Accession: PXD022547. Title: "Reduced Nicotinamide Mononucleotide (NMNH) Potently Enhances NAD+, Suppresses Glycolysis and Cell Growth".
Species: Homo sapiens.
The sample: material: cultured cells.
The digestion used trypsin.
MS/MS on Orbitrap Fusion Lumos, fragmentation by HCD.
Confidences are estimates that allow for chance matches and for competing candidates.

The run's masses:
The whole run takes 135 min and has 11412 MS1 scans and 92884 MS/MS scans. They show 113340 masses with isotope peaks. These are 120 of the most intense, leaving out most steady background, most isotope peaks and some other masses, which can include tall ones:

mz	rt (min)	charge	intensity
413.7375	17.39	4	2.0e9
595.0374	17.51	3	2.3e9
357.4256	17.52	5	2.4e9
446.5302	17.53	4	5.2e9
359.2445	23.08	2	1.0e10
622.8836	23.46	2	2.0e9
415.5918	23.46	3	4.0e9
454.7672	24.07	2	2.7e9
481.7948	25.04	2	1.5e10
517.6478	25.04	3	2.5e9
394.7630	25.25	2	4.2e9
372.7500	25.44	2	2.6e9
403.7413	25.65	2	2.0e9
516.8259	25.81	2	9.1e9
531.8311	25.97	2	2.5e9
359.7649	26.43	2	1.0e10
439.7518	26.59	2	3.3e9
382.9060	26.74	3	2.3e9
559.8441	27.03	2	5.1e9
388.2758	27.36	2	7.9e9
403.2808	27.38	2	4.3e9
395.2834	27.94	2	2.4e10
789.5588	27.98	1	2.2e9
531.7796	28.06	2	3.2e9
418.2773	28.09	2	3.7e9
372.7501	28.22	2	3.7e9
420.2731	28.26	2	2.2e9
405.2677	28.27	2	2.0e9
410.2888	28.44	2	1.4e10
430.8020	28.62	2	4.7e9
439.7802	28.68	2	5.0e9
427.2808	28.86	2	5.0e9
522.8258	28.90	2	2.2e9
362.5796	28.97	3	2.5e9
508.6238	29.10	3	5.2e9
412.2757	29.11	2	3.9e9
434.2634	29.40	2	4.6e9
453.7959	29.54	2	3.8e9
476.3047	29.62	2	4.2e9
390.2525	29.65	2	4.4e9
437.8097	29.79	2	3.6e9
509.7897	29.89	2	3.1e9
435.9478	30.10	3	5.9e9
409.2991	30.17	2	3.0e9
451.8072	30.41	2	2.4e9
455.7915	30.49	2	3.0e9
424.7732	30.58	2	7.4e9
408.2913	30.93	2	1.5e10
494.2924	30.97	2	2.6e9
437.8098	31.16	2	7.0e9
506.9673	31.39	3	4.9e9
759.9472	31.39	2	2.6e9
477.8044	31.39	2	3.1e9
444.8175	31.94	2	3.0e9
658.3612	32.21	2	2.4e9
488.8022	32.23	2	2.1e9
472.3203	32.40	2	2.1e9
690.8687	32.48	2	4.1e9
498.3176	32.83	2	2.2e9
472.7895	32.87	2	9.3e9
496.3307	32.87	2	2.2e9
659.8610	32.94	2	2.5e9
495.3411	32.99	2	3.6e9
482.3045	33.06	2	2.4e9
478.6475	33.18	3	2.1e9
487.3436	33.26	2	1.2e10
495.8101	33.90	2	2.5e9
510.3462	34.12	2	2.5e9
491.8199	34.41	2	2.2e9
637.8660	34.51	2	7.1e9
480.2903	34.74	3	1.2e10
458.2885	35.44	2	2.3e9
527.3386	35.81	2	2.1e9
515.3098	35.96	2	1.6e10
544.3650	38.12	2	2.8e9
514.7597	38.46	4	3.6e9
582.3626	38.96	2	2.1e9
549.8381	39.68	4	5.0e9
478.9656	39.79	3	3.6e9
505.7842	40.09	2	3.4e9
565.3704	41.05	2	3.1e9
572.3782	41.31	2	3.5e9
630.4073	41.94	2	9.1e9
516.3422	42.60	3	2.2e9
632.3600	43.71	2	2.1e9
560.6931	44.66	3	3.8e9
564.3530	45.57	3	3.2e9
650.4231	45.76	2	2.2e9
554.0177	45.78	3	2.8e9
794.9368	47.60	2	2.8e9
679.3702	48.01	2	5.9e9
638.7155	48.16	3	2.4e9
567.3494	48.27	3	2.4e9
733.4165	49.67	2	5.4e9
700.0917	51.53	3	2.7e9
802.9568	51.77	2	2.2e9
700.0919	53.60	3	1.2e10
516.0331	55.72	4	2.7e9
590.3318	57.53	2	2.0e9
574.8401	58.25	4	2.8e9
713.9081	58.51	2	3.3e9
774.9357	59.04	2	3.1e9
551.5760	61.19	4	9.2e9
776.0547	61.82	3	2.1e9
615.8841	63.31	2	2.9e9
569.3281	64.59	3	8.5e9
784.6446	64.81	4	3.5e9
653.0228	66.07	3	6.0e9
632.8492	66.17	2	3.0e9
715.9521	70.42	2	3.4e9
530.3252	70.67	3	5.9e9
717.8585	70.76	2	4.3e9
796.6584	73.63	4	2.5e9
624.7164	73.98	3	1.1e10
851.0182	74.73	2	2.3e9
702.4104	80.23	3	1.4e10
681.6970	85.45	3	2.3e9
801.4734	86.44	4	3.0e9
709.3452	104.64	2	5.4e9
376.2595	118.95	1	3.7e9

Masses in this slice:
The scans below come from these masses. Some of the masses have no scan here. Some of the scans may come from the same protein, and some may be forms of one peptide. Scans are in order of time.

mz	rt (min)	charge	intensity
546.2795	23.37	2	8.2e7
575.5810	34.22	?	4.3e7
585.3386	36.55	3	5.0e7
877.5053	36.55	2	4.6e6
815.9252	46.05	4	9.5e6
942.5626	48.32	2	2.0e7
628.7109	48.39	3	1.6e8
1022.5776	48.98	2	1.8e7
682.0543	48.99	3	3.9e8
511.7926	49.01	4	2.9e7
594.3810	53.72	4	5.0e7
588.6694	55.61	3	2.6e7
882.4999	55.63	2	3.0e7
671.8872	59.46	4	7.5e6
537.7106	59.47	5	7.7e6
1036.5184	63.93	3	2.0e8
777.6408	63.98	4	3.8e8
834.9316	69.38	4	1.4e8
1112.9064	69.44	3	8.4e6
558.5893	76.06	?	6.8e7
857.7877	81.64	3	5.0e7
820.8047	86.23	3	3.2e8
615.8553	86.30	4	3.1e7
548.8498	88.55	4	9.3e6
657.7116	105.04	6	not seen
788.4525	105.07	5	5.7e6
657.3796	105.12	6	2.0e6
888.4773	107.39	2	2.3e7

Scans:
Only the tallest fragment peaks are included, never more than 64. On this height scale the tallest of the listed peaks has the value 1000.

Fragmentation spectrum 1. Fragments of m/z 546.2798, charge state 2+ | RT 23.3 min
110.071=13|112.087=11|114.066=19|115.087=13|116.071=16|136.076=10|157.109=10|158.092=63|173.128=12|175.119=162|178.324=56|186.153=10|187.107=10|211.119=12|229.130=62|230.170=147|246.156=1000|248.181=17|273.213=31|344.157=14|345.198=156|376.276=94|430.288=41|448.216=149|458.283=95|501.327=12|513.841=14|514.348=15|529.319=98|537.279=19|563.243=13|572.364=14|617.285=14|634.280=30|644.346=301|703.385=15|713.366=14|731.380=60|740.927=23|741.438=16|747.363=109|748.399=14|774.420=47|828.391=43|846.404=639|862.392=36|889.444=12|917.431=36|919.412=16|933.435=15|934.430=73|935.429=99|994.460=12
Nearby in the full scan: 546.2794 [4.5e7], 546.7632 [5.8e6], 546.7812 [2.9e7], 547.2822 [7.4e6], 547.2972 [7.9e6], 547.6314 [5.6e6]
Fragment ions:
  112.087 imm. R-NH3
  157.109 y1-H2O
  158.092 y1-NH3
  175.119 y1
  229.130 y2-NH3
  230.170 tag ion
  246.156 y2
  344.157 y3-NH3
  345.198 b1
  430.288 a2
  448.216 y4
  458.283 b2
  501.327 a3
  529.319 b3
  537.279 precursor-H2O^2+
  563.243 y5
  634.280 y6
  644.346 b4
  703.385 a5
  713.366 b5-H2O
  731.380 b5
  747.363 y7
  828.391 b6-H2O
  846.404 b6
Matches: {"[TMT6plex]-DLADSDAR": "99%"}

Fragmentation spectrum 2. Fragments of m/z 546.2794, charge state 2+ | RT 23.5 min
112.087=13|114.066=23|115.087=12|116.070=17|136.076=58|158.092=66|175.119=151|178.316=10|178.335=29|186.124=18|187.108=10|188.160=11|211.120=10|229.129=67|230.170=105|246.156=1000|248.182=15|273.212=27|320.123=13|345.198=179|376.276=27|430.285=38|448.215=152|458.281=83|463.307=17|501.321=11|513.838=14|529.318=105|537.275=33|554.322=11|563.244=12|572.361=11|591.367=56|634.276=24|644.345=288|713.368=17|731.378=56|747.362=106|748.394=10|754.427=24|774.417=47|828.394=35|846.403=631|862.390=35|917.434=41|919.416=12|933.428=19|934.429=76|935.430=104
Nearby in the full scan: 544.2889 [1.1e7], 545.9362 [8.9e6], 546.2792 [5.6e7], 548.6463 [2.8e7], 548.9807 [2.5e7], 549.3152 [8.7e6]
Same precursor as scan 1 and at about the same time. Recurring here: scan 1's b5, b6, y1, y2, y4, y5, y6 and y7.
Fragment ions:
  112.087 imm. R-NH3
  158.092 y1-NH3
  175.119 y1
  229.129 y2-NH3
  230.170 tag ion
  246.156 y2
  345.198 b1
  430.285 a2
  448.215 y4
  458.281 b2
  501.321 a3
  529.318 b3
  537.275 precursor-H2O^2+
  563.244 y5
  634.276 y6
  644.345 b4
  713.368 b5-H2O
  731.378 b5
  747.362 y7
  828.394 b6-H2O
  846.403 b6
  917.434 b7
Matches: {"[TMT6plex]-DLADSDAR": "99%"}

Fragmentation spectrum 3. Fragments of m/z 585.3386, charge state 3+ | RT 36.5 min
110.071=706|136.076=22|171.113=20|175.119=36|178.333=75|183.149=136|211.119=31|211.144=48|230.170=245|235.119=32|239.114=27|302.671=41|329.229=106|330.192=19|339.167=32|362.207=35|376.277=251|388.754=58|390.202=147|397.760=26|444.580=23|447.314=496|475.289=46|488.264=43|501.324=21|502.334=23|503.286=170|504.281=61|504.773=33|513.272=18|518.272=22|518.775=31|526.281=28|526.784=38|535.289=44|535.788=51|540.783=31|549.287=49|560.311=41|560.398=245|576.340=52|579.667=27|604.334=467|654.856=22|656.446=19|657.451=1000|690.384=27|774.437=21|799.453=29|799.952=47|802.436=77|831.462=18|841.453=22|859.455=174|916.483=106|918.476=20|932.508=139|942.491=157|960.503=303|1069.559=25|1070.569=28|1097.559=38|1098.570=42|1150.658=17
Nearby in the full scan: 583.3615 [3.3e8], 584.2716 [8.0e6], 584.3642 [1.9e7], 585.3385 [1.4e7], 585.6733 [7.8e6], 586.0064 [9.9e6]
Fragment ions:
  110.071 imm. H
  183.149 int PL-CO
  211.119 int TH-CO
  211.144 int PL
  230.170 tag ion
  235.119 int HP
  239.114 int TH
  329.229 y4^2+
  362.207 a1
  376.277 y1
  390.202 b1
  397.760 y5^2+
  447.314 y2
  475.289 a2
  503.286 b2
  549.287 b8^2+
  560.398 y3
  576.340 a3
  579.667 precursor-NH3^3+
  604.334 b3
  657.451 y4
  774.437 a5
  802.436 b5
  831.462 a6
  841.453 b6-H2O
  859.455 b6
  932.508 a7
  942.491 b7-H2O
  960.503 b7
  1097.559 b8
  1098.570 b8 isotope
Matches: {"[TMT6plex]-C[Carbamidomethyl]ITPTGTHPLAK[TMT6plex]": "99%"}

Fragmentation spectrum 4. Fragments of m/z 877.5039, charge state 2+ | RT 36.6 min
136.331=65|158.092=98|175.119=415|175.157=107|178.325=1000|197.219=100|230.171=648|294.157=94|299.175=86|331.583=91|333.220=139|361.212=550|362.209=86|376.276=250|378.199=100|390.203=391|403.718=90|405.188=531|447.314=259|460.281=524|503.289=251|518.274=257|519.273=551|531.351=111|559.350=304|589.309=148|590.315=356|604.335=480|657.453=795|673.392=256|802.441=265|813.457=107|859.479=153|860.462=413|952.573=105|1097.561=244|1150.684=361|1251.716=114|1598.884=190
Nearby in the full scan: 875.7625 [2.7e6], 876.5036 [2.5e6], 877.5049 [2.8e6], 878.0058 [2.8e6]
Same neutral mass as scan 3, in a different charge state and at about the same time. Recurring here: scan 3's b1, b2, b3, b5, b8, y1, y2 and y4.
Fragment ions:
  230.171 tag ion
  362.209 a1
  376.276 y1
  390.203 b1
  447.314 y2
  503.289 b2
  604.335 b3
  657.453 y4
  802.441 b5
  952.573 y7
  1097.561 b8
  1150.684 y9
  1251.716 y10
Matches: {"[TMT6plex]-C[Carbamidomethyl]ITPTGTHPLAK[TMT6plex]": "99%"}

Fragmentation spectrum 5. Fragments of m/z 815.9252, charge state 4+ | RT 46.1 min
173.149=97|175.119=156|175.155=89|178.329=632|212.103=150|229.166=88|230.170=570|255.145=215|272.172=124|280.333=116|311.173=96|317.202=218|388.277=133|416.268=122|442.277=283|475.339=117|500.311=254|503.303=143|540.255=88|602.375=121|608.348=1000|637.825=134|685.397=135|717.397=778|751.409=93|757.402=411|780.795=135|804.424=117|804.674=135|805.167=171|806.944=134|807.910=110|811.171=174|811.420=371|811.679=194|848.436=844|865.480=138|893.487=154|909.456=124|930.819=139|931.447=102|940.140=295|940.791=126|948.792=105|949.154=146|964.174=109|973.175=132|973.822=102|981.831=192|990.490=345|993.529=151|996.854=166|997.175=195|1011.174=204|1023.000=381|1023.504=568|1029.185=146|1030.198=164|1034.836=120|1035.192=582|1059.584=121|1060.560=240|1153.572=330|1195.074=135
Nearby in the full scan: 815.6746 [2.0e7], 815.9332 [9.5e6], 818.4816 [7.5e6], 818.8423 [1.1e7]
Fragment ions:
  175.119 y1
  230.170 tag ion
  255.145 y2-NH3
  272.172 y2
  317.202 b1
  388.277 a2
  416.268 b2
  442.277 y4
  500.311 y7^2+
  503.303 b3
  602.375 b4
  608.348 y9^2+
  637.825 b10^2+
  717.397 b5
  757.402 y19^3+
  804.424 b6
  807.910 b14-H2O^2+
  811.171 precursor-H2O^4+
  811.420 precursor-NH3^4+
  848.436 y22^3+
  893.487 y15^2+
  940.140 b23^3+
  973.175 b24^3+
  981.831 y26^3+
  990.490 b8
  993.529 y17^2+
  996.854 b25^3+
  1023.000 b18^2+
  1023.504 b18^2+ isotope
  1029.185 b26^3+
Matches: {"[TMT6plex]-SVSVDSGEQREAGTPSLDSEAK[TMT6plex]EVAPR isolated at M+1": "99%"}

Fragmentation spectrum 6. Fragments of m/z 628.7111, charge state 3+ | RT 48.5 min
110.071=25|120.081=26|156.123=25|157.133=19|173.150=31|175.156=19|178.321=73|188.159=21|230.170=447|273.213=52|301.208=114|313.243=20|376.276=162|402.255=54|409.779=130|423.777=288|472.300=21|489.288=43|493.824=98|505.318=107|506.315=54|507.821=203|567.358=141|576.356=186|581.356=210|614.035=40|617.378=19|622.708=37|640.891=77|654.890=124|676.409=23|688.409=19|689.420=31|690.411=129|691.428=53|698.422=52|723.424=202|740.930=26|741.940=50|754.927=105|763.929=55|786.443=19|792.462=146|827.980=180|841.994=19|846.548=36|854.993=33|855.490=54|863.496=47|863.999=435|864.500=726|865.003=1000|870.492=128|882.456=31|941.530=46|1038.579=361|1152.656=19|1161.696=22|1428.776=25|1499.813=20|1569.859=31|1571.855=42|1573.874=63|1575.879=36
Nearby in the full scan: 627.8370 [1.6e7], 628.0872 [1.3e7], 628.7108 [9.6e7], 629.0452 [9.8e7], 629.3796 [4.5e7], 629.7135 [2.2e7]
Fragment ions:
  120.081 imm. F
  230.170 tag ion
  273.213 a1
  301.208 b1
  376.276 y1
  402.255 b2
  423.777 b4^2+
  472.300 b5^2+
  489.288 b3
  505.318 y2
  507.821 b6^2+
  576.356 y3
  581.356 b7^2+
  622.708 precursor-H2O^3+
  654.890 b8^2+
  689.420 y8-H2O^2+
  690.411 b9^2+
  698.422 y8^2+
  723.424 y4
  741.940 y9^2+
  754.927 b10^2+
  792.462 y10^2+
  846.548 b4
  870.492 y5
  941.530 y6
  1038.579 y7
  1161.696 b7
Matches: {"[TMT6plex]-ATSK[TMT6plex]PAFFAEK[TMT6plex]": "99%"}

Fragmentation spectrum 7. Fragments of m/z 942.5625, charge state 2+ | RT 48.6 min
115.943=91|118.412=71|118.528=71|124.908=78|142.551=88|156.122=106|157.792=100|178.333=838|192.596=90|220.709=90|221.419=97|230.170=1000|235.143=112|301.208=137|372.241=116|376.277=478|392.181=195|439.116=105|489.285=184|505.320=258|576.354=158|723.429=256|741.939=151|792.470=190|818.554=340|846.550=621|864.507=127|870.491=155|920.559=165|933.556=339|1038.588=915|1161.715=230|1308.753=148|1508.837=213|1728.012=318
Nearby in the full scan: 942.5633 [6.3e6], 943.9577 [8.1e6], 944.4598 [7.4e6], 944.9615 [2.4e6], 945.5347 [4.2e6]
The same neutral mass as scan 6, at another charge and at about the same time. The peaks in common include that scan's y1, y2, y3, y4, y5, y7, y9^2+ and y10^2+.
Fragment ions:
  230.170 tag ion
  301.208 b1
  376.277 y1
  489.285 b3
  505.320 y2
  576.354 y3
  723.429 y4
  741.939 y9^2+
  792.470 y10^2+
  818.554 a4
  846.550 b4
  870.491 y5
  933.556 precursor-H2O^2+
  1038.588 y7
  1161.715 b7
  1308.753 b8
  1508.837 b10
Matches: {"[TMT6plex]-ATSK[TMT6plex]PAFFAEK[TMT6plex]": "99%"}

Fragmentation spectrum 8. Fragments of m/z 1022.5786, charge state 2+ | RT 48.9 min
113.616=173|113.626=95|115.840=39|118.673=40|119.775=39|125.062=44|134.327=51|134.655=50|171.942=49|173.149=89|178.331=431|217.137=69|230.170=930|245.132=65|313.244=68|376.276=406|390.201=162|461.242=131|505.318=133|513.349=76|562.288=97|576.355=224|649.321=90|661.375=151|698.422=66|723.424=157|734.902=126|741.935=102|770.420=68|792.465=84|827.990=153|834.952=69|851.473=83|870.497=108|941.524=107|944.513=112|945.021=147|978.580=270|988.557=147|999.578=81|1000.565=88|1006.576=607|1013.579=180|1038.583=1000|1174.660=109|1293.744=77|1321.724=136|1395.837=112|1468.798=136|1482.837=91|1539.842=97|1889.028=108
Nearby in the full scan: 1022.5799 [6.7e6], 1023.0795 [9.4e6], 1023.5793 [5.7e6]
Compared with scan 6, the neutral mass is about 160.03 Da heavier. Recurring here: scan 6's y3, y4, y5, y6, y7, y8^2+, y9^2+ and y10^2+. Shifted by that mass: scan 6's b1 to 461.242 (b2 here), b2 to 562.288 (b3 here), b3 to 649.321 (b4 here), b4 to 1006.576 (b5 here), b7 to 1321.724 (b8 here).
Fragment ions:
  230.170 tag ion
  376.276 y1
  390.201 b1
  461.242 b2
  505.318 y2
  562.288 b3
  576.355 y3
  649.321 b4
  661.375 b8^2+
  698.422 y8^2+
  723.424 y4
  734.902 b9^2+
  741.935 y9^2+
  770.420 b10^2+
  792.465 y10^2+
  827.990 y11^2+
  834.952 b11^2+
  870.497 y5
  941.524 y6
  978.580 a5
  988.557 b5-H2O
  1006.576 b5
  1013.579 precursor-H2O^2+
  1038.583 y7
  1174.660 b7
  1293.744 a8
  1321.724 b8
  1395.837 y8
  1468.798 b9
  1539.842 b10
Matches: {"[TMT6plex]-C[Carbamidomethyl]ATSK[TMT6plex]PAFFAEK[TMT6plex]": "99%"}

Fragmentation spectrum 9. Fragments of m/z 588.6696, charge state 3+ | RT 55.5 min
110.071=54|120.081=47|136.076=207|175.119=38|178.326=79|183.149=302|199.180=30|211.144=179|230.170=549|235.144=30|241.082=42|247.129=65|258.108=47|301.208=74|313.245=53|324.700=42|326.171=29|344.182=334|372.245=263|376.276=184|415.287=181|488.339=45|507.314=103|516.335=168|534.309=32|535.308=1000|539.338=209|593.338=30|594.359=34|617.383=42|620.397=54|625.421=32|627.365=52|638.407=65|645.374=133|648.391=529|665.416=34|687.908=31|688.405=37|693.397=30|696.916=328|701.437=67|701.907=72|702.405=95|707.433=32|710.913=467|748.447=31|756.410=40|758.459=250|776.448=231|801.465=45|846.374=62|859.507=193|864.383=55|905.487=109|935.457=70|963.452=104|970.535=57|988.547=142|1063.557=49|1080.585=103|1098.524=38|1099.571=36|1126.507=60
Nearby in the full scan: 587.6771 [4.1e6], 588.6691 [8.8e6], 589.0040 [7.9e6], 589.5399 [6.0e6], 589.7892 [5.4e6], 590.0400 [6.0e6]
Fragment ions:
  136.076 imm. Y
  183.149 int PL-CO
  211.144 int PL
  230.170 tag ion
  247.129 y2
  258.108 int QE
  301.208 b1
  326.171 y3-H2O
  344.182 y3
  372.245 b2
  415.287 int GK[TMT6plex]
  507.314 a3
  516.335 int TGK[TMT6plex]
  535.308 b3
  620.397 a4
  625.421 int GK[TMT6plex]PL
  645.374 int ETGK[TMT6plex]
  648.391 b4
  701.437 y4
  701.907 b9-H2O^2+
  702.405 b9-NH3^2+
  710.913 b9^2+
  758.459 y5
  776.448 b5
  859.507 y6
  905.487 b6
  970.535 y7-H2O
  988.547 y7
  1063.557 b8
  1099.571 y8-NH3
Matches: {"[TMT6plex]-AAYLQETGK[TMT6plex]PLD": "99%"}

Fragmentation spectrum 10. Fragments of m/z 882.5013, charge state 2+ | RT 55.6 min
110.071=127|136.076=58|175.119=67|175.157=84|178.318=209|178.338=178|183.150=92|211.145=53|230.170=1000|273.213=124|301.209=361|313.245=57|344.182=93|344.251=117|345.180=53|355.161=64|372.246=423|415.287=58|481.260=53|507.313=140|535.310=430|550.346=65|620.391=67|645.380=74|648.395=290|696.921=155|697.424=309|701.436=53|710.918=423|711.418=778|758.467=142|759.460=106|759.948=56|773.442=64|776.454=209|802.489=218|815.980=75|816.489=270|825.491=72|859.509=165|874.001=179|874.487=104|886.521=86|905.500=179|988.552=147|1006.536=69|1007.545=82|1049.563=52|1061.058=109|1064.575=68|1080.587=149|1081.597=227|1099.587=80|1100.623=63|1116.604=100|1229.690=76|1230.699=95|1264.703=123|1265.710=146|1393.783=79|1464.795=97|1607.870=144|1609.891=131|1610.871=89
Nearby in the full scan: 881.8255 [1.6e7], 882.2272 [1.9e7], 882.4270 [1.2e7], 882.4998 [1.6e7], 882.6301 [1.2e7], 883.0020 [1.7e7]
Same neutral mass as scan 9, at another charge and at about the same time. The peaks in common include that scan's b5, b6, b9^2+, y3, y4, y5, y6 and y7.
Fragment ions:
  136.076 imm. Y
  230.170 tag ion
  273.213 a1
  301.209 b1
  344.182 y3
  344.251 a2
  372.246 b2
  507.313 a3
  535.310 b3
  645.380 int ETGK[TMT6plex]
  648.395 b4
  701.436 y4
  710.918 b9^2+
  758.467 y5
  776.454 b5
  815.980 b11^2+
  859.509 y6
  874.001 precursor-NH3^2+
  905.500 b6
  988.552 y7
  1006.536 b7
  1007.545 b7 isotope
  1099.587 y8-NH3
  1116.604 y8
  1229.690 y9
  1230.699 y9 isotope
Matches: {"[TMT6plex]-AAYLQETGK[TMT6plex]PLD": "99%"}

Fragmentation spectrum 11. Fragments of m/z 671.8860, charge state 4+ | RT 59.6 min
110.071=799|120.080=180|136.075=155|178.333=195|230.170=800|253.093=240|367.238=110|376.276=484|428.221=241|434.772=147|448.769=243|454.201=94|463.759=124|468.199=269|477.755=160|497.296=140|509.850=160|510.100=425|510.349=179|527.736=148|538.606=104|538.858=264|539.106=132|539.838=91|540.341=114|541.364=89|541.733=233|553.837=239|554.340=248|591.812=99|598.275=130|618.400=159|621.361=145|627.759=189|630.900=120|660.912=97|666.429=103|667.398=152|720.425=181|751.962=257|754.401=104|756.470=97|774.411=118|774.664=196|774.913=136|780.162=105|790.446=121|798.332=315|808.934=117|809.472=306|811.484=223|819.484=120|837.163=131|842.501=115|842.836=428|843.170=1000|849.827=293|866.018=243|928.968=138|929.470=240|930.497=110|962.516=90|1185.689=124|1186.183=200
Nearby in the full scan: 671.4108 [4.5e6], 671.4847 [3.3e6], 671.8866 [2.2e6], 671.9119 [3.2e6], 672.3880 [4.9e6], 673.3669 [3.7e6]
Fragment ions:
  110.071 imm. H
  230.170 tag ion
  253.093 b2
  376.276 y1
  428.221 b5^2+
  477.755 b6^2+
  591.812 b8^2+
  618.400 y3
  630.900 y7^2+
  751.962 y9^2+
  790.446 y5
  809.472 y10^2+
  811.484 y15^3+
  849.827 y16^3+
  866.018 y11^2+
Matches: {"HDMNK[TMT6plex]VLDLELK[TMT6plex]GDIEK[TMT6plex]": "99%"}

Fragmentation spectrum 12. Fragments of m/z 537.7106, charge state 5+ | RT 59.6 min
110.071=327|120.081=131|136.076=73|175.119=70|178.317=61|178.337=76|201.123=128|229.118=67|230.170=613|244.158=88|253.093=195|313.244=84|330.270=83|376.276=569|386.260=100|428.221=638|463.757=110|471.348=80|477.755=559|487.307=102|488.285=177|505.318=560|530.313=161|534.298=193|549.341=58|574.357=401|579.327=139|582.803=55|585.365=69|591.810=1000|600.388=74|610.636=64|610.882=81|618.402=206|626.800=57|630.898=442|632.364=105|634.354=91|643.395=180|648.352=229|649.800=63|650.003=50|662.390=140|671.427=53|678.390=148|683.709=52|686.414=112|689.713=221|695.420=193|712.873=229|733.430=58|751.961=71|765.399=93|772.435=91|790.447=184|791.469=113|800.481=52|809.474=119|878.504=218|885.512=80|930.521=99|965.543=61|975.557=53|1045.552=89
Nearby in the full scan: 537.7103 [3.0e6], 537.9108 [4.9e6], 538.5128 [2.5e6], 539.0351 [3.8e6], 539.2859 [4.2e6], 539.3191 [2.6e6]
The same neutral mass as scan 11, at another charge and at about the same time. Shared peaks include that scan's b6^2+, b8^2+, y1, y3, y5, y7^2+, y9^2+ and y10^2+.
Fragment ions:
  110.071 imm. H
  201.123 int LD-CO
  229.118 int LD
  230.170 tag ion
  244.158 y2-H2O^2+
  253.093 b2
  376.276 y1
  428.221 b5^2+
  471.348 int LK[TMT6plex]
  477.755 b6^2+
  487.307 y2-H2O
  505.318 y2
  530.313 int K[TMT6plex]GD
  534.298 b7^2+
  574.357 y6^2+
  582.803 b8-H2O^2+
  591.810 b8^2+
  600.388 y3-H2O
  618.402 y3
  630.898 y7^2+
  632.364 b12^3+
  643.395 int LK[TMT6plex]GD
  648.352 b9^2+
  686.414 y8-H2O^2+
  689.713 b14^3+
  695.420 y8^2+
  712.873 b10^2+
  733.430 y4
  751.961 y9^2+
  772.435 y5-H2O
  790.447 y5
  809.474 y10^2+
Matches: {"HDMNK[TMT6plex]VLDLELK[TMT6plex]GDIEK[TMT6plex]": "99%"}

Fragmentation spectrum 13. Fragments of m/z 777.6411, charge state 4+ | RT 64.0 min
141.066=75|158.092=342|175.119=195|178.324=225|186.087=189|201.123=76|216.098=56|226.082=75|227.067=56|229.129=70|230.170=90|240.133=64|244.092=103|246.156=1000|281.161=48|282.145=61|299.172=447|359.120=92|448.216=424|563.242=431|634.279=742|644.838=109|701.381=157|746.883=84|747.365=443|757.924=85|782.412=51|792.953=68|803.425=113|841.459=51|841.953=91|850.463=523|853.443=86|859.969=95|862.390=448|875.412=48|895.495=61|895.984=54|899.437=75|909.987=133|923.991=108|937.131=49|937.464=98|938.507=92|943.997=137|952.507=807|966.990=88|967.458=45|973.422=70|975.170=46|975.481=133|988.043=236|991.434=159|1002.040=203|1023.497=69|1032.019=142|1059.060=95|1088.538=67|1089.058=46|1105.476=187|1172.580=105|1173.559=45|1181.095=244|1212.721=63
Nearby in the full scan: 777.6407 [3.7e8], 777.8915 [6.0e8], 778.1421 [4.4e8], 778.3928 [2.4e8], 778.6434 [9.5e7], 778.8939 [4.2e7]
Compared with scan 1, the neutral mass is about 2015.99 Da heavier. The peaks in common include scan 1's y1, y2, y4, y5, y6 and y7.
Fragment ions:
  158.092 a2
  175.119 y1
  186.087 b2
  201.123 int LS
  216.098 y4-NH3^2+
  226.082 int NE-H2O
  229.129 y2-NH3
  230.170 tag ion
  244.092 int NE
  246.156 y2
  281.161 b3-H2O
  282.145 b3-NH3
  299.172 b3
  359.120 int NED
  448.216 y4
  563.242 y5
  634.279 y6
  747.365 y7
  792.953 b13^2+
  841.459 b14-H2O^2+
  841.953 b14-NH3^2+
  850.463 b14^2+
  862.390 y8
  899.437 y23^3+
  923.991 b15^2+
  937.131 y24^3+
  937.464 y24^3+ isotope
  943.997 b16-NH3^2+
  952.507 b16^2+
  973.422 y9-H2O
  991.434 y9
  1002.040 b17^2+
  1059.060 b18^2+
  1105.476 y10
  1172.580 b20-NH3^2+
  1181.095 b20^2+
  1212.721 b10
Matches: {"NALLSLAK[TMT6plex]GDRSEDFGVNEDLADSDAR": "99%"}

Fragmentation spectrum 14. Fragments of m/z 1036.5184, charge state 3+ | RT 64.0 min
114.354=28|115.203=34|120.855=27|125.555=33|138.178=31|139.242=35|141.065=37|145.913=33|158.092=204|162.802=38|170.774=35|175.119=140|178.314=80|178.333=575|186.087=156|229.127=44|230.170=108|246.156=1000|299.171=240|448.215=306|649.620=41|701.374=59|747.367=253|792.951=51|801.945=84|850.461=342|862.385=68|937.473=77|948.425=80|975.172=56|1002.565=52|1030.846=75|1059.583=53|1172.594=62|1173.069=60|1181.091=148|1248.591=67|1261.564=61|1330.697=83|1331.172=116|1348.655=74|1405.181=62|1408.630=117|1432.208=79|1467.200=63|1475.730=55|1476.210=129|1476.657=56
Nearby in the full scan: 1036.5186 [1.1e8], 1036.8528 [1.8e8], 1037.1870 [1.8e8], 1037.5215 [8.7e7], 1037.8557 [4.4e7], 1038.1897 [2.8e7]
Same neutral mass as scan 13, in a different charge state and at about the same time. Shared peaks include scan 13's b13^2+, b14^2+, b20^2+, y1, y2, y4, y7 and y8.
Fragment ions:
  158.092 a2
  175.119 y1
  186.087 b2
  229.127 y2-NH3
  230.170 tag ion
  246.156 y2
  299.171 b3
  448.215 y4
  747.367 y7
  792.951 b13^2+
  850.461 b14^2+
  862.385 y8
  948.425 y17^2+
  1030.846 precursor-NH3^3+
  1172.594 b20-NH3^2+
  1181.091 b20^2+
  1248.591 y21^2+
  1261.564 y12
  1348.655 y23^2+
  1405.181 y24^2+
  1408.630 y13
  1467.200 b26^2+
Matches: {"NALLSLAK[TMT6plex]GDRSEDFGVNEDLADSDAR": "99%"}

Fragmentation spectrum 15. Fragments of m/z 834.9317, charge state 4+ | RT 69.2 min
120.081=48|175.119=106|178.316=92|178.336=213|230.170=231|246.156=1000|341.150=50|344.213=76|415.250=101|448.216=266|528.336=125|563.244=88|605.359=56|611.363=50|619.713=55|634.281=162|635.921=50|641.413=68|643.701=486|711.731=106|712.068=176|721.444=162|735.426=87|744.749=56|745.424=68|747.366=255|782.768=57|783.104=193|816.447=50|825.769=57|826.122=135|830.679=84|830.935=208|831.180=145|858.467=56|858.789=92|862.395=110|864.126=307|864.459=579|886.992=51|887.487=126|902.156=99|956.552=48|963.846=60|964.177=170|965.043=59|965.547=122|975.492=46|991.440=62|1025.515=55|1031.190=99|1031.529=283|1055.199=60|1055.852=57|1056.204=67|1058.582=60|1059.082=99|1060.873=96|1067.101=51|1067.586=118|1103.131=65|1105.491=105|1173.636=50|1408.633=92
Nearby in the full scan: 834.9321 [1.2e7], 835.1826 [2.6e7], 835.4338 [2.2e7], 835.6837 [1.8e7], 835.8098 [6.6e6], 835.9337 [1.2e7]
Against scan 13, this peptide measures about 229.16 Da heavier. The peaks in common include scan 13's y2, y4, y5, y6, y7, y8, y9 and y10. Shifted by that mass, divided by the ion's charge: that scan's b2 to 415.250, b3 to 528.336, b14^2+ to 965.043, b16^2+ to 1067.101, b18^2+ to 1173.636.
Fragment ions:
  120.081 imm. F
  175.119 y1
  230.170 tag ion
  246.156 y2
  344.213 b1
  415.250 b2
  448.216 y4
  528.336 b3
  563.244 y5
  605.359 b13^3+
  634.281 y6
  641.413 b4
  643.701 b14^3+
  711.731 b16^3+
  712.068 b16^3+ isotope
  721.444 b10^2+
  744.749 b17^3+
  747.366 y7
  782.768 b18^3+
  825.769 b19^3+
  830.679 precursor-NH3^4+
  830.935 precursor-NH3^4+ isotope
  831.180 precursor-NH3^4+ 2nd isotope
  862.395 y8
  864.126 b20^3+
  864.459 b20^3+ isotope
  963.846 b23^3+
  964.177 b23^3+ isotope
  965.043 b14^2+
  965.547 b14^2+ isotope
  991.440 y9
  1031.190 b25^3+
  1031.529 b25^3+ isotope
  1058.582 b16-NH3^2+
  1059.082 b16-NH3^2+ isotope
  1067.101 b16^2+
  1105.491 y10
  1173.636 b18^2+
  1408.633 y13
Matches: {"[TMT6plex]-NALLSLAK[TMT6plex]GDRSEDFGVNEDLADSDAR": "99%"}

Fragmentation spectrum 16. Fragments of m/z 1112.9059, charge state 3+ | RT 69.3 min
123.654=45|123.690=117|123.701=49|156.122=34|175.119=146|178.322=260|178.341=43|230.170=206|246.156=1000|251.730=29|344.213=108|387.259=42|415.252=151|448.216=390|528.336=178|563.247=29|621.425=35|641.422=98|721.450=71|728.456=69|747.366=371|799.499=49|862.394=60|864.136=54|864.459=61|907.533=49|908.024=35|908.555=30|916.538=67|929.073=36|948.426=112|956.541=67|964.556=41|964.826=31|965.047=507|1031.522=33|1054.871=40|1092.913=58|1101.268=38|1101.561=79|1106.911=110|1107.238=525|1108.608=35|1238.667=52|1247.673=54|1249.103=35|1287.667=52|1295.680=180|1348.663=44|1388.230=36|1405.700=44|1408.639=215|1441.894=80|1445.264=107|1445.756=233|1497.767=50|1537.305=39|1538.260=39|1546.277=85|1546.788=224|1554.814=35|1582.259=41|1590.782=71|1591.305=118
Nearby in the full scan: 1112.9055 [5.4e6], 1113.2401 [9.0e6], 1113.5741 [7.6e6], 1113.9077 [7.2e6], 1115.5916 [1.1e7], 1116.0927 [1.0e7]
The same neutral mass as scan 15, at another charge and at about the same time. The peaks in common include that scan's b14^2+, y1, y2, y4, y5, y7, y8 and y13.
Fragment ions:
  175.119 y1
  230.170 tag ion
  246.156 y2
  344.213 b1
  387.259 a2
  415.252 b2
  448.216 y4
  528.336 b3
  563.247 y5
  641.422 b4
  721.450 b10^2+
  728.456 b5
  747.366 y7
  799.499 b11^2+
  862.394 y8
  907.533 b13^2+
  948.426 y17^2+
  956.541 b14-NH3^2+
  965.047 b14^2+
  1106.911 precursor-H2O^3+
  1107.238 precursor-NH3^3+
  1295.680 b20^2+
  1348.663 y23^2+
  1408.639 y13
  1441.894 b10
  1445.264 b23^2+
  1445.756 b23^2+ isotope
  1537.305 b25-H2O^2+
  1546.277 b25^2+
  1546.788 b25^2+ isotope
Matches: {"[TMT6plex]-NALLSLAK[TMT6plex]GDRSEDFGVNEDLADSDAR": "99%"}

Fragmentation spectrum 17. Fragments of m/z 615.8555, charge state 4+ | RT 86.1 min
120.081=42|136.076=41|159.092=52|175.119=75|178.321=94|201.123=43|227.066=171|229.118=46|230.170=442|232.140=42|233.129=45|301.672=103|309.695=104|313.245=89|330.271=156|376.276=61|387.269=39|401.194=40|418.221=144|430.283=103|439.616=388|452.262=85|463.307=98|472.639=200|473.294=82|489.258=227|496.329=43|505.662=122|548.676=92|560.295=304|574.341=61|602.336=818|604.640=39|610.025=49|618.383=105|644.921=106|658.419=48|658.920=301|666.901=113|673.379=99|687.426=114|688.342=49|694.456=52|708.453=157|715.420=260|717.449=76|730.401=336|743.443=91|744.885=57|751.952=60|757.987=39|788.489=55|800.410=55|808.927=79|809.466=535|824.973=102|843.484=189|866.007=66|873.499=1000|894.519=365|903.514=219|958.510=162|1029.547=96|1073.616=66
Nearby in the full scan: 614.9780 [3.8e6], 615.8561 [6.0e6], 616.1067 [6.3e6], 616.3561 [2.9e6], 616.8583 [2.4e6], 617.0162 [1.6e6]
Fragment ions:
  136.076 imm. Y
  159.092 imm. W
  175.119 y1
  201.123 int DI-CO
  227.066 b2-H2O
  229.118 int DI
  230.170 tag ion
  232.140 y2
  301.672 b3^2+
  401.194 y3-NH3
  418.221 y3
  473.294 int DK[TMT6plex]
  489.258 y4
  560.295 y5
  574.341 a3
  602.336 b3
  618.383 int PYK[TMT6plex]
  666.901 b7^2+
  673.379 y6
  687.426 a4
  715.420 b4
  717.449 int PYK[TMT6plex]V
  730.401 y7
  743.443 y12^2+
  751.952 b9^2+
  788.489 int PYK[TMT6plex]VA
  809.466 b10^2+
  824.973 y13^2+
  843.484 y8
  866.007 b11^2+
  873.499 y14^2+
  894.519 b12^2+
  903.514 int PYK[TMT6plex]VAD
  958.510 y9
  1029.547 y10
Matches: {"[Acetyl]-SDK[TMT6plex]LPYK[TMT6plex]VADIGLAAWGR": "99%"}

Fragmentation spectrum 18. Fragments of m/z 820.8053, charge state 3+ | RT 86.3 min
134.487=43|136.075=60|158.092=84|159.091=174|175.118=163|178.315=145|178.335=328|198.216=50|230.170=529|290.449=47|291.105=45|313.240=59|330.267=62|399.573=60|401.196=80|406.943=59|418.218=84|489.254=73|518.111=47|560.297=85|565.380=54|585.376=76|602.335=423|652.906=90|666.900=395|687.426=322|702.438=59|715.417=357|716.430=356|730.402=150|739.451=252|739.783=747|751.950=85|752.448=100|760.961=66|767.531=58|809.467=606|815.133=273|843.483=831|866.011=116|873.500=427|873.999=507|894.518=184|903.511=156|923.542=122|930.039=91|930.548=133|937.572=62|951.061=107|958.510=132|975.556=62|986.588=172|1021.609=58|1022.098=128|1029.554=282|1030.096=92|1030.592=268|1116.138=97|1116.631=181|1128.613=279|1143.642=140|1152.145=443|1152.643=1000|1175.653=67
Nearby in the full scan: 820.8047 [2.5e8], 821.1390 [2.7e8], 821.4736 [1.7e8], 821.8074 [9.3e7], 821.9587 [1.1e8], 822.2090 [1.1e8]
The same neutral mass as scan 17, in a different charge state and at about the same time. Recurring here: that scan's y3, y4, y5, y7, y8, y9, y10 and y14^2+.
Fragment ions:
  136.075 imm. Y
  158.092 y1-NH3
  159.091 imm. W
  175.118 y1
  230.170 tag ion
  401.196 y3-NH3
  418.218 y3
  489.254 y4
  560.297 y5
  602.335 b3
  666.900 b7^2+
  687.426 a4
  715.417 b4
  716.430 b8^2+
  730.402 y7
  739.451 y16^3+
  751.950 b9^2+
  752.448 b9^2+ isotope
  809.467 b10^2+
  815.133 precursor-NH3^3+
  843.483 y8
  866.011 b11^2+
  873.500 y14^2+
  873.999 y14^2+ isotope
  894.518 b12^2+
  903.511 int PYK[TMT6plex]VAD
  930.039 y15^2+
  930.548 y15^2+ isotope
  951.061 b13^2+
  958.510 y9
  986.588 b14^2+
  1022.098 b15^2+
  1029.554 y10
  1128.613 y11
  1143.642 b17^2+
Matches: {"[Acetyl]-SDK[TMT6plex]LPYK[TMT6plex]VADIGLAAWGR": "99%"}

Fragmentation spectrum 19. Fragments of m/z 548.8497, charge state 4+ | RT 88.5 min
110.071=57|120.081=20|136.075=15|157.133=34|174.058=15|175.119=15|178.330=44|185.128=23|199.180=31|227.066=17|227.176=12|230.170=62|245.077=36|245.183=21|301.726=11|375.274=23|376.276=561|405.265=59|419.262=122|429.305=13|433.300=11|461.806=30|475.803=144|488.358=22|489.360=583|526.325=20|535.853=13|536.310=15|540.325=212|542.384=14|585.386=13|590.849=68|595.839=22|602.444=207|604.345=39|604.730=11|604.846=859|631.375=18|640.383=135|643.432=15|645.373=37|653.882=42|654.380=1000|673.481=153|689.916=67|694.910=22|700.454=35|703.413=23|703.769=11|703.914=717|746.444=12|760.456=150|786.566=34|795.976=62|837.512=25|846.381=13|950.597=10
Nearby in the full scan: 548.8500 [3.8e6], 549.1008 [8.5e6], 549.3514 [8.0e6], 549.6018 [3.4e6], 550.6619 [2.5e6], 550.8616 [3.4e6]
Fragment ions:
  110.071 imm. H
  157.133 int AL-CO
  185.128 int AL
  199.180 int LL-CO
  227.176 int LL
  230.170 tag ion
  245.183 y2^2+
  301.726 y3^2+
  376.276 y1
  419.262 b6^2+
  429.305 b2
  475.803 b7^2+
  489.360 y2
  540.325 b8^2+
  542.384 b3
  595.839 b9-H2O^2+
  602.444 y3
  604.846 b9^2+
  643.432 b4
  645.373 b10-H2O^2+
  654.380 b10^2+
  673.481 y4
  694.910 b11-H2O^2+
  700.454 b5
  703.914 b11^2+
  760.456 b12^2+
  786.566 y5
  795.976 b13^2+
  837.512 b6
  950.597 b7
Matches: {"K[TMT6plex]ALTGHLEEVVLALLK[TMT6plex]": "55%", "[TMT6plex]-KALTGHLEEVVLALLK[TMT6plex]": "40%"}
The fragments leave the site open.

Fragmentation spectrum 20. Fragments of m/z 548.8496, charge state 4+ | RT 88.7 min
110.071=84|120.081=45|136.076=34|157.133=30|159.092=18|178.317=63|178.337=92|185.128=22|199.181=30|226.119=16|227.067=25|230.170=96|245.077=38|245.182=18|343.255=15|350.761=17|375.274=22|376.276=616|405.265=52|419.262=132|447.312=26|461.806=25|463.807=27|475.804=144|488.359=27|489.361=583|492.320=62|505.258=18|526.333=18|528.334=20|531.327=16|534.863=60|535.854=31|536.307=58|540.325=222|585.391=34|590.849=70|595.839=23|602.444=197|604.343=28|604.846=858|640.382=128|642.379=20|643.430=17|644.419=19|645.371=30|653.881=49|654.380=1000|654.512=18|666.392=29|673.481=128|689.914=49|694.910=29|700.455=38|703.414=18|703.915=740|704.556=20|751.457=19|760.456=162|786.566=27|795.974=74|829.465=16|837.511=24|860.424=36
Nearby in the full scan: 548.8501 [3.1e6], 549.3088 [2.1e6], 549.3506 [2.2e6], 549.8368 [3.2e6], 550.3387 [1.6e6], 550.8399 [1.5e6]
Fragment ions:
  110.071 imm. H
  157.133 int AL-CO
  185.128 int AL
  230.170 tag ion
  245.182 y2^2+
  376.276 y1
  419.262 b6^2+
  475.804 b7^2+
  489.361 y2
  540.325 b8^2+
  595.839 b9-H2O^2+
  602.444 y3
  604.846 b9^2+
  643.430 b4
  645.371 b10-H2O^2+
  654.380 b10^2+
  673.481 y4
  694.910 b11-H2O^2+
  700.455 b5
  703.915 b11^2+
  751.457 b12-H2O^2+
  760.456 b12^2+
  786.566 y5
  795.974 b13^2+
  837.511 b6
Matches: {"[TMT6plex]-KALTGHLEEVVLALLK[TMT6plex]": "75%", "K[TMT6plex]ALTGHLEEVVLALLK[TMT6plex]": "20%"}
The fragments leave the site open.

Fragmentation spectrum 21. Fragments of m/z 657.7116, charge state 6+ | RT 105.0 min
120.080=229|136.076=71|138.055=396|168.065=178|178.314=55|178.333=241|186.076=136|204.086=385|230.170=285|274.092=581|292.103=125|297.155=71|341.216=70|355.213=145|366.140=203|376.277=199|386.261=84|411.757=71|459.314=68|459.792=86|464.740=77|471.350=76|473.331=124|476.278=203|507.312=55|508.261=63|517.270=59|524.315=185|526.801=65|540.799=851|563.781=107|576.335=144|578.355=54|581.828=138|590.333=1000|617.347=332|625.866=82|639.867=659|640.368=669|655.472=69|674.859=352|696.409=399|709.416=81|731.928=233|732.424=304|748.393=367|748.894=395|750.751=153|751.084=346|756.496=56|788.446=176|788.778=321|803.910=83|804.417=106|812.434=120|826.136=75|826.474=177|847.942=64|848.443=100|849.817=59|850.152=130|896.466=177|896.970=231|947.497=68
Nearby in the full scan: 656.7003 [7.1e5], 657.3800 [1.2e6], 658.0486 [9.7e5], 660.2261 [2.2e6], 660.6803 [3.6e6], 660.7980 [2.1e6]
Fragment ions:
  120.080 imm. F
  230.170 tag ion
  297.155 int PAQ
  355.213 b5^2+
  376.277 y1
  411.757 b6^2+
  459.314 int K[TMT6plex]T
  459.792 y6^2+
  471.350 int LK[TMT6plex]
  476.278 b7^2+
  507.312 y2
  524.315 y7^2+
  540.799 b8^2+
  578.355 y3
  581.828 y8^2+
  590.333 b9^2+
  617.347 y9^2+
  639.867 b10^2+
  640.368 b10^2+ isotope
  655.472 int ALLK[TMT6plex]
  674.859 y10^2+
  696.409 b11^2+
  709.416 b5
  731.928 b12^2+
  732.424 b12^2+ isotope
  748.393 y11^2+
  748.894 y11^2+ isotope
  750.751 y16^3+
  751.084 y16^3+ isotope
  788.446 y17^3+
  788.778 y17^3+ isotope
  803.910 y12-NH3^2+
  804.417 y12-NH3^2+ isotope
  826.136 y18^3+
  826.474 y18^3+ isotope
  847.942 y13^2+
  848.443 y13^2+ isotope
  849.817 y19^3+
  850.152 y19^3+ isotope
  896.466 y14^2+
  896.970 y14^2+ isotope
Matches: {"[TMT6plex]-ALTGHLEEVVLALLK[TMT6plex]TPAQFDADELRAAMK[TMT6plex] isolated at M+3": "85%", "[TMT6plex]-ALTGHLEEVVLALLK[TMT6plex]TPAQ[Deamidated]FDADELRAAMK[TMT6plex] isolated at M+2": "15%"}
A deamidated peptide is hard to tell from a heavier isotope of the unmodified one.

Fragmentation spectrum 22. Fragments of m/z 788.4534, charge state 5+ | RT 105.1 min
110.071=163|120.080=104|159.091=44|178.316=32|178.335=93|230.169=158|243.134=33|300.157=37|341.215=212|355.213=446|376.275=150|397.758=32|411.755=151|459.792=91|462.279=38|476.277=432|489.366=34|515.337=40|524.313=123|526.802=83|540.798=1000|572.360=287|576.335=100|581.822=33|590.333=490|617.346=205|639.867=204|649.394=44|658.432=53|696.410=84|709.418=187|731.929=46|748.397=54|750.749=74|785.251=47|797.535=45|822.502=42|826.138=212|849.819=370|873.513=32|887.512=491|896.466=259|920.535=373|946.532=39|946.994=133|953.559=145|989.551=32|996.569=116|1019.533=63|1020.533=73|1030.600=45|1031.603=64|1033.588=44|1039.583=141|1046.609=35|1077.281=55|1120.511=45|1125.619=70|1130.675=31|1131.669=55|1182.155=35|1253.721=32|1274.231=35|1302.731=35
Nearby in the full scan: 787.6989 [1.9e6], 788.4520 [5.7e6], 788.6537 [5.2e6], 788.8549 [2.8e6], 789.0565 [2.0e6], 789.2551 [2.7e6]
Fragment ions:
  110.071 imm. H
  120.080 imm. F
  230.169 tag ion
  243.134 int LE
  355.213 b5^2+
  376.275 y1
  411.755 b6^2+
  459.792 y6^2+
  476.277 b7^2+
  515.337 b3
  524.313 y7^2+
  540.798 b8^2+
  572.360 b4
  581.822 y8^2+
  590.333 b9^2+
  617.346 y9^2+
  639.867 b10^2+
  649.394 y4
  696.410 b11^2+
  709.418 b5
  731.929 b12^2+
  748.397 y11^2+
  750.749 y16^3+
  822.502 b6
  826.138 y18^3+
  849.819 y19^3+
  887.512 y20^3+
  896.466 y14^2+
  920.535 y21^3+
  946.994 y15^2+
  953.559 y22^3+
  996.569 y23^3+
  1030.600 y7-NH3
  1039.583 y24^3+
  1077.281 y25^3+
  1125.619 y16^2+
  1182.155 y17^2+
  1274.231 y19^2+
Matches: {"[TMT6plex]-ALTGHLEEVVLALLK[TMT6plex]TPAQFDADELRAAMK[TMT6plex]": "99%"}

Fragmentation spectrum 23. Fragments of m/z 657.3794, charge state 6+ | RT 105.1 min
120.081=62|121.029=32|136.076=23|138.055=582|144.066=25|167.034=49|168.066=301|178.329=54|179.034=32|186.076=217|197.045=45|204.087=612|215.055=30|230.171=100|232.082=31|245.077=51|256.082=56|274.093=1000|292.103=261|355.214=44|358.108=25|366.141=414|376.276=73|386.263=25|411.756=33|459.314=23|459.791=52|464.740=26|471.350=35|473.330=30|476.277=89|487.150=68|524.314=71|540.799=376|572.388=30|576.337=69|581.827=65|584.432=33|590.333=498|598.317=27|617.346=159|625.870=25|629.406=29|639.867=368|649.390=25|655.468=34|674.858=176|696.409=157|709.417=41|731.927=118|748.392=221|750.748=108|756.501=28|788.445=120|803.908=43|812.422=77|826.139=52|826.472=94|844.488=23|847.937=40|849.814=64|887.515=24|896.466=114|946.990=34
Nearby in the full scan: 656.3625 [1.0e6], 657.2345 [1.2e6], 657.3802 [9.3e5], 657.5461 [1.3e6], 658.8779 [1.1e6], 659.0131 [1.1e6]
Fragment ions:
  120.081 imm. F
  230.171 tag ion
  245.077 int DE
  355.214 b5^2+
  376.276 y1
  411.756 b6^2+
  459.314 int K[TMT6plex]T
  459.791 y6^2+
  471.350 int LK[TMT6plex]
  476.277 b7^2+
  524.314 y7^2+
  540.799 b8^2+
  581.827 y8^2+
  584.432 int LLK[TMT6plex]
  590.333 b9^2+
  617.346 y9^2+
  639.867 b10^2+
  649.390 y4
  655.468 int ALLK[TMT6plex]
  674.858 y10^2+
  696.409 b11^2+
  709.417 b5
  731.927 b12^2+
  748.392 y11^2+
  750.748 y16^3+
  788.445 y17^3+
  803.908 y12-NH3^2+
  812.422 y12^2+
  826.139 y18^3+
  826.472 y18^3+ isotope
  847.937 y13^2+
  849.814 y19^3+
  887.515 y20^3+
  896.466 y14^2+
  946.990 y15^2+
Matches: {"[TMT6plex]-ALTGHLEEVVLALLK[TMT6plex]TPAQFDADELRAAMK[TMT6plex] isolated at M+1": "99%"}

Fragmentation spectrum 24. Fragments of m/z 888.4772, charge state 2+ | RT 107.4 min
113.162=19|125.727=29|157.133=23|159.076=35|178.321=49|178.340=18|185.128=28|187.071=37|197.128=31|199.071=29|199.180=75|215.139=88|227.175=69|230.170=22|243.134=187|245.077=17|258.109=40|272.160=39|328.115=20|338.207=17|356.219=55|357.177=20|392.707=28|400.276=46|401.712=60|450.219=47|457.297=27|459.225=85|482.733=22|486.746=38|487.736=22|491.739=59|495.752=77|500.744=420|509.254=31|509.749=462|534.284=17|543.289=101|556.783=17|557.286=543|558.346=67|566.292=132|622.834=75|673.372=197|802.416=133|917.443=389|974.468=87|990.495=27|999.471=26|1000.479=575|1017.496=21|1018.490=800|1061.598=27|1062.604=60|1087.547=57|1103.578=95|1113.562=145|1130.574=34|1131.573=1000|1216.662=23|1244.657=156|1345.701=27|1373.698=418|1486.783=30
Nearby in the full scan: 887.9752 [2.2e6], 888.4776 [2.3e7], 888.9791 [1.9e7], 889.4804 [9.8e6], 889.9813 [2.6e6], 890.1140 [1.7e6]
Fragment ions:
  157.133 int LA-CO
  159.076 y2-H2O
  185.128 int LA
  197.128 int TL-H2O
  199.180 int LI-CO
  215.139 int TL
  227.175 int LI
  230.170 tag ion
  243.134 int IE
  245.077 int DE
  272.160 y3-H2O
  338.207 int LIE-H2O
  356.219 int LIE
  400.276 b2
  457.297 b3
  558.346 b4
  673.372 b5
  802.416 b6
  917.443 b7
  990.495 a8
  1000.479 b8-H2O
  1018.490 b8
  1103.578 y10
  1113.562 b9-H2O
  1131.573 b9
  1216.662 a10
  1244.657 b10
  1345.701 a11
  1373.698 b11
  1486.783 b12
Matches: {"[TMT6plex]-GLGTDEDTLIEILAS": "99%"}

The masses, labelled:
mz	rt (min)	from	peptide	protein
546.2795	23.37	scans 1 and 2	[TMT6plex]-DLADSDAR	ANXA1
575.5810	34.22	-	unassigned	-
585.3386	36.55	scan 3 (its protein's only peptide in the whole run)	[TMT6plex]-C[Carbamidomethyl]ITPTGTHPLAK[TMT6plex]	GRN (rests on one peptide)
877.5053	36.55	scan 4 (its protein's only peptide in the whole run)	[TMT6plex]-C[Carbamidomethyl]ITPTGTHPLAK[TMT6plex]	GRN (rests on one peptide)
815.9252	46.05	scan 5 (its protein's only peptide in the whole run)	[TMT6plex]-SVSVDSGEQREAGTPSLDSEAK[TMT6plex]EVAPR isolated at M+1	BCL9L (rests on one peptide)
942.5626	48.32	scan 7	[TMT6plex]-ATSK[TMT6plex]PAFFAEK[TMT6plex]	ANXA1
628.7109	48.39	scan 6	[TMT6plex]-ATSK[TMT6plex]PAFFAEK[TMT6plex]	ANXA1
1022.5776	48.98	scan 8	[TMT6plex]-C[Carbamidomethyl]ATSK[TMT6plex]PAFFAEK[TMT6plex]	ANXA1
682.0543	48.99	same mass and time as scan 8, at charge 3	[TMT6plex]-C[Carbamidomethyl]ATSK[TMT6plex]PAFFAEK[TMT6plex]	ANXA1
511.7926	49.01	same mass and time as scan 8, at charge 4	[TMT6plex]-C[Carbamidomethyl]ATSK[TMT6plex]PAFFAEK[TMT6plex]	ANXA1
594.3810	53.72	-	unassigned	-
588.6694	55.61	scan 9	[TMT6plex]-AAYLQETGK[TMT6plex]PLD	ANXA1
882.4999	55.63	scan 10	[TMT6plex]-AAYLQETGK[TMT6plex]PLD	ANXA1
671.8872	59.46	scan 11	HDMNK[TMT6plex]VLDLELK[TMT6plex]GDIEK[TMT6plex]	ANXA1
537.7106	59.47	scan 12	HDMNK[TMT6plex]VLDLELK[TMT6plex]GDIEK[TMT6plex]	ANXA1
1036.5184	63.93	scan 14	NALLSLAK[TMT6plex]GDRSEDFGVNEDLADSDAR	ANXA1
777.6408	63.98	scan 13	NALLSLAK[TMT6plex]GDRSEDFGVNEDLADSDAR	ANXA1
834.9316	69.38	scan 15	[TMT6plex]-NALLSLAK[TMT6plex]GDRSEDFGVNEDLADSDAR	ANXA1
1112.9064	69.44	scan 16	[TMT6plex]-NALLSLAK[TMT6plex]GDRSEDFGVNEDLADSDAR	ANXA1
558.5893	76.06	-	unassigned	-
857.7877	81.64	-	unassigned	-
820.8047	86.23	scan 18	[Acetyl]-SDK[TMT6plex]LPYK[TMT6plex]VADIGLAAWGR	AHCY
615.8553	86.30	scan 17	[Acetyl]-SDK[TMT6plex]LPYK[TMT6plex]VADIGLAAWGR	AHCY
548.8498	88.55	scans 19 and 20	[TMT6plex]-KALTGHLEEVVLALLK[TMT6plex] (site uncertain)	ANXA1
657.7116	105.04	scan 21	[TMT6plex]-ALTGHLEEVVLALLK[TMT6plex]TPAQFDADELRAAMK[TMT6plex] isolated at M+3	ANXA1
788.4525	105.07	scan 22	[TMT6plex]-ALTGHLEEVVLALLK[TMT6plex]TPAQFDADELRAAMK[TMT6plex]	ANXA1
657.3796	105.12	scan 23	[TMT6plex]-ALTGHLEEVVLALLK[TMT6plex]TPAQFDADELRAAMK[TMT6plex] isolated at M+1	ANXA1
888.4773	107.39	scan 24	[TMT6plex]-GLGTDEDTLIEILAS	ANXA1

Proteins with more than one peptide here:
- Scans 1, 2, 6, 7, 8, 9, 10, 11, 12, 13, 14, 15, 16, 19, 20, 21, 22, 23 and 24: 9 peptides of Annexin A1 (ANXA1, P04083). These scans cover residues 82-93, 98-143, 178-204, 246-262 and 270-281 of its 346 residues.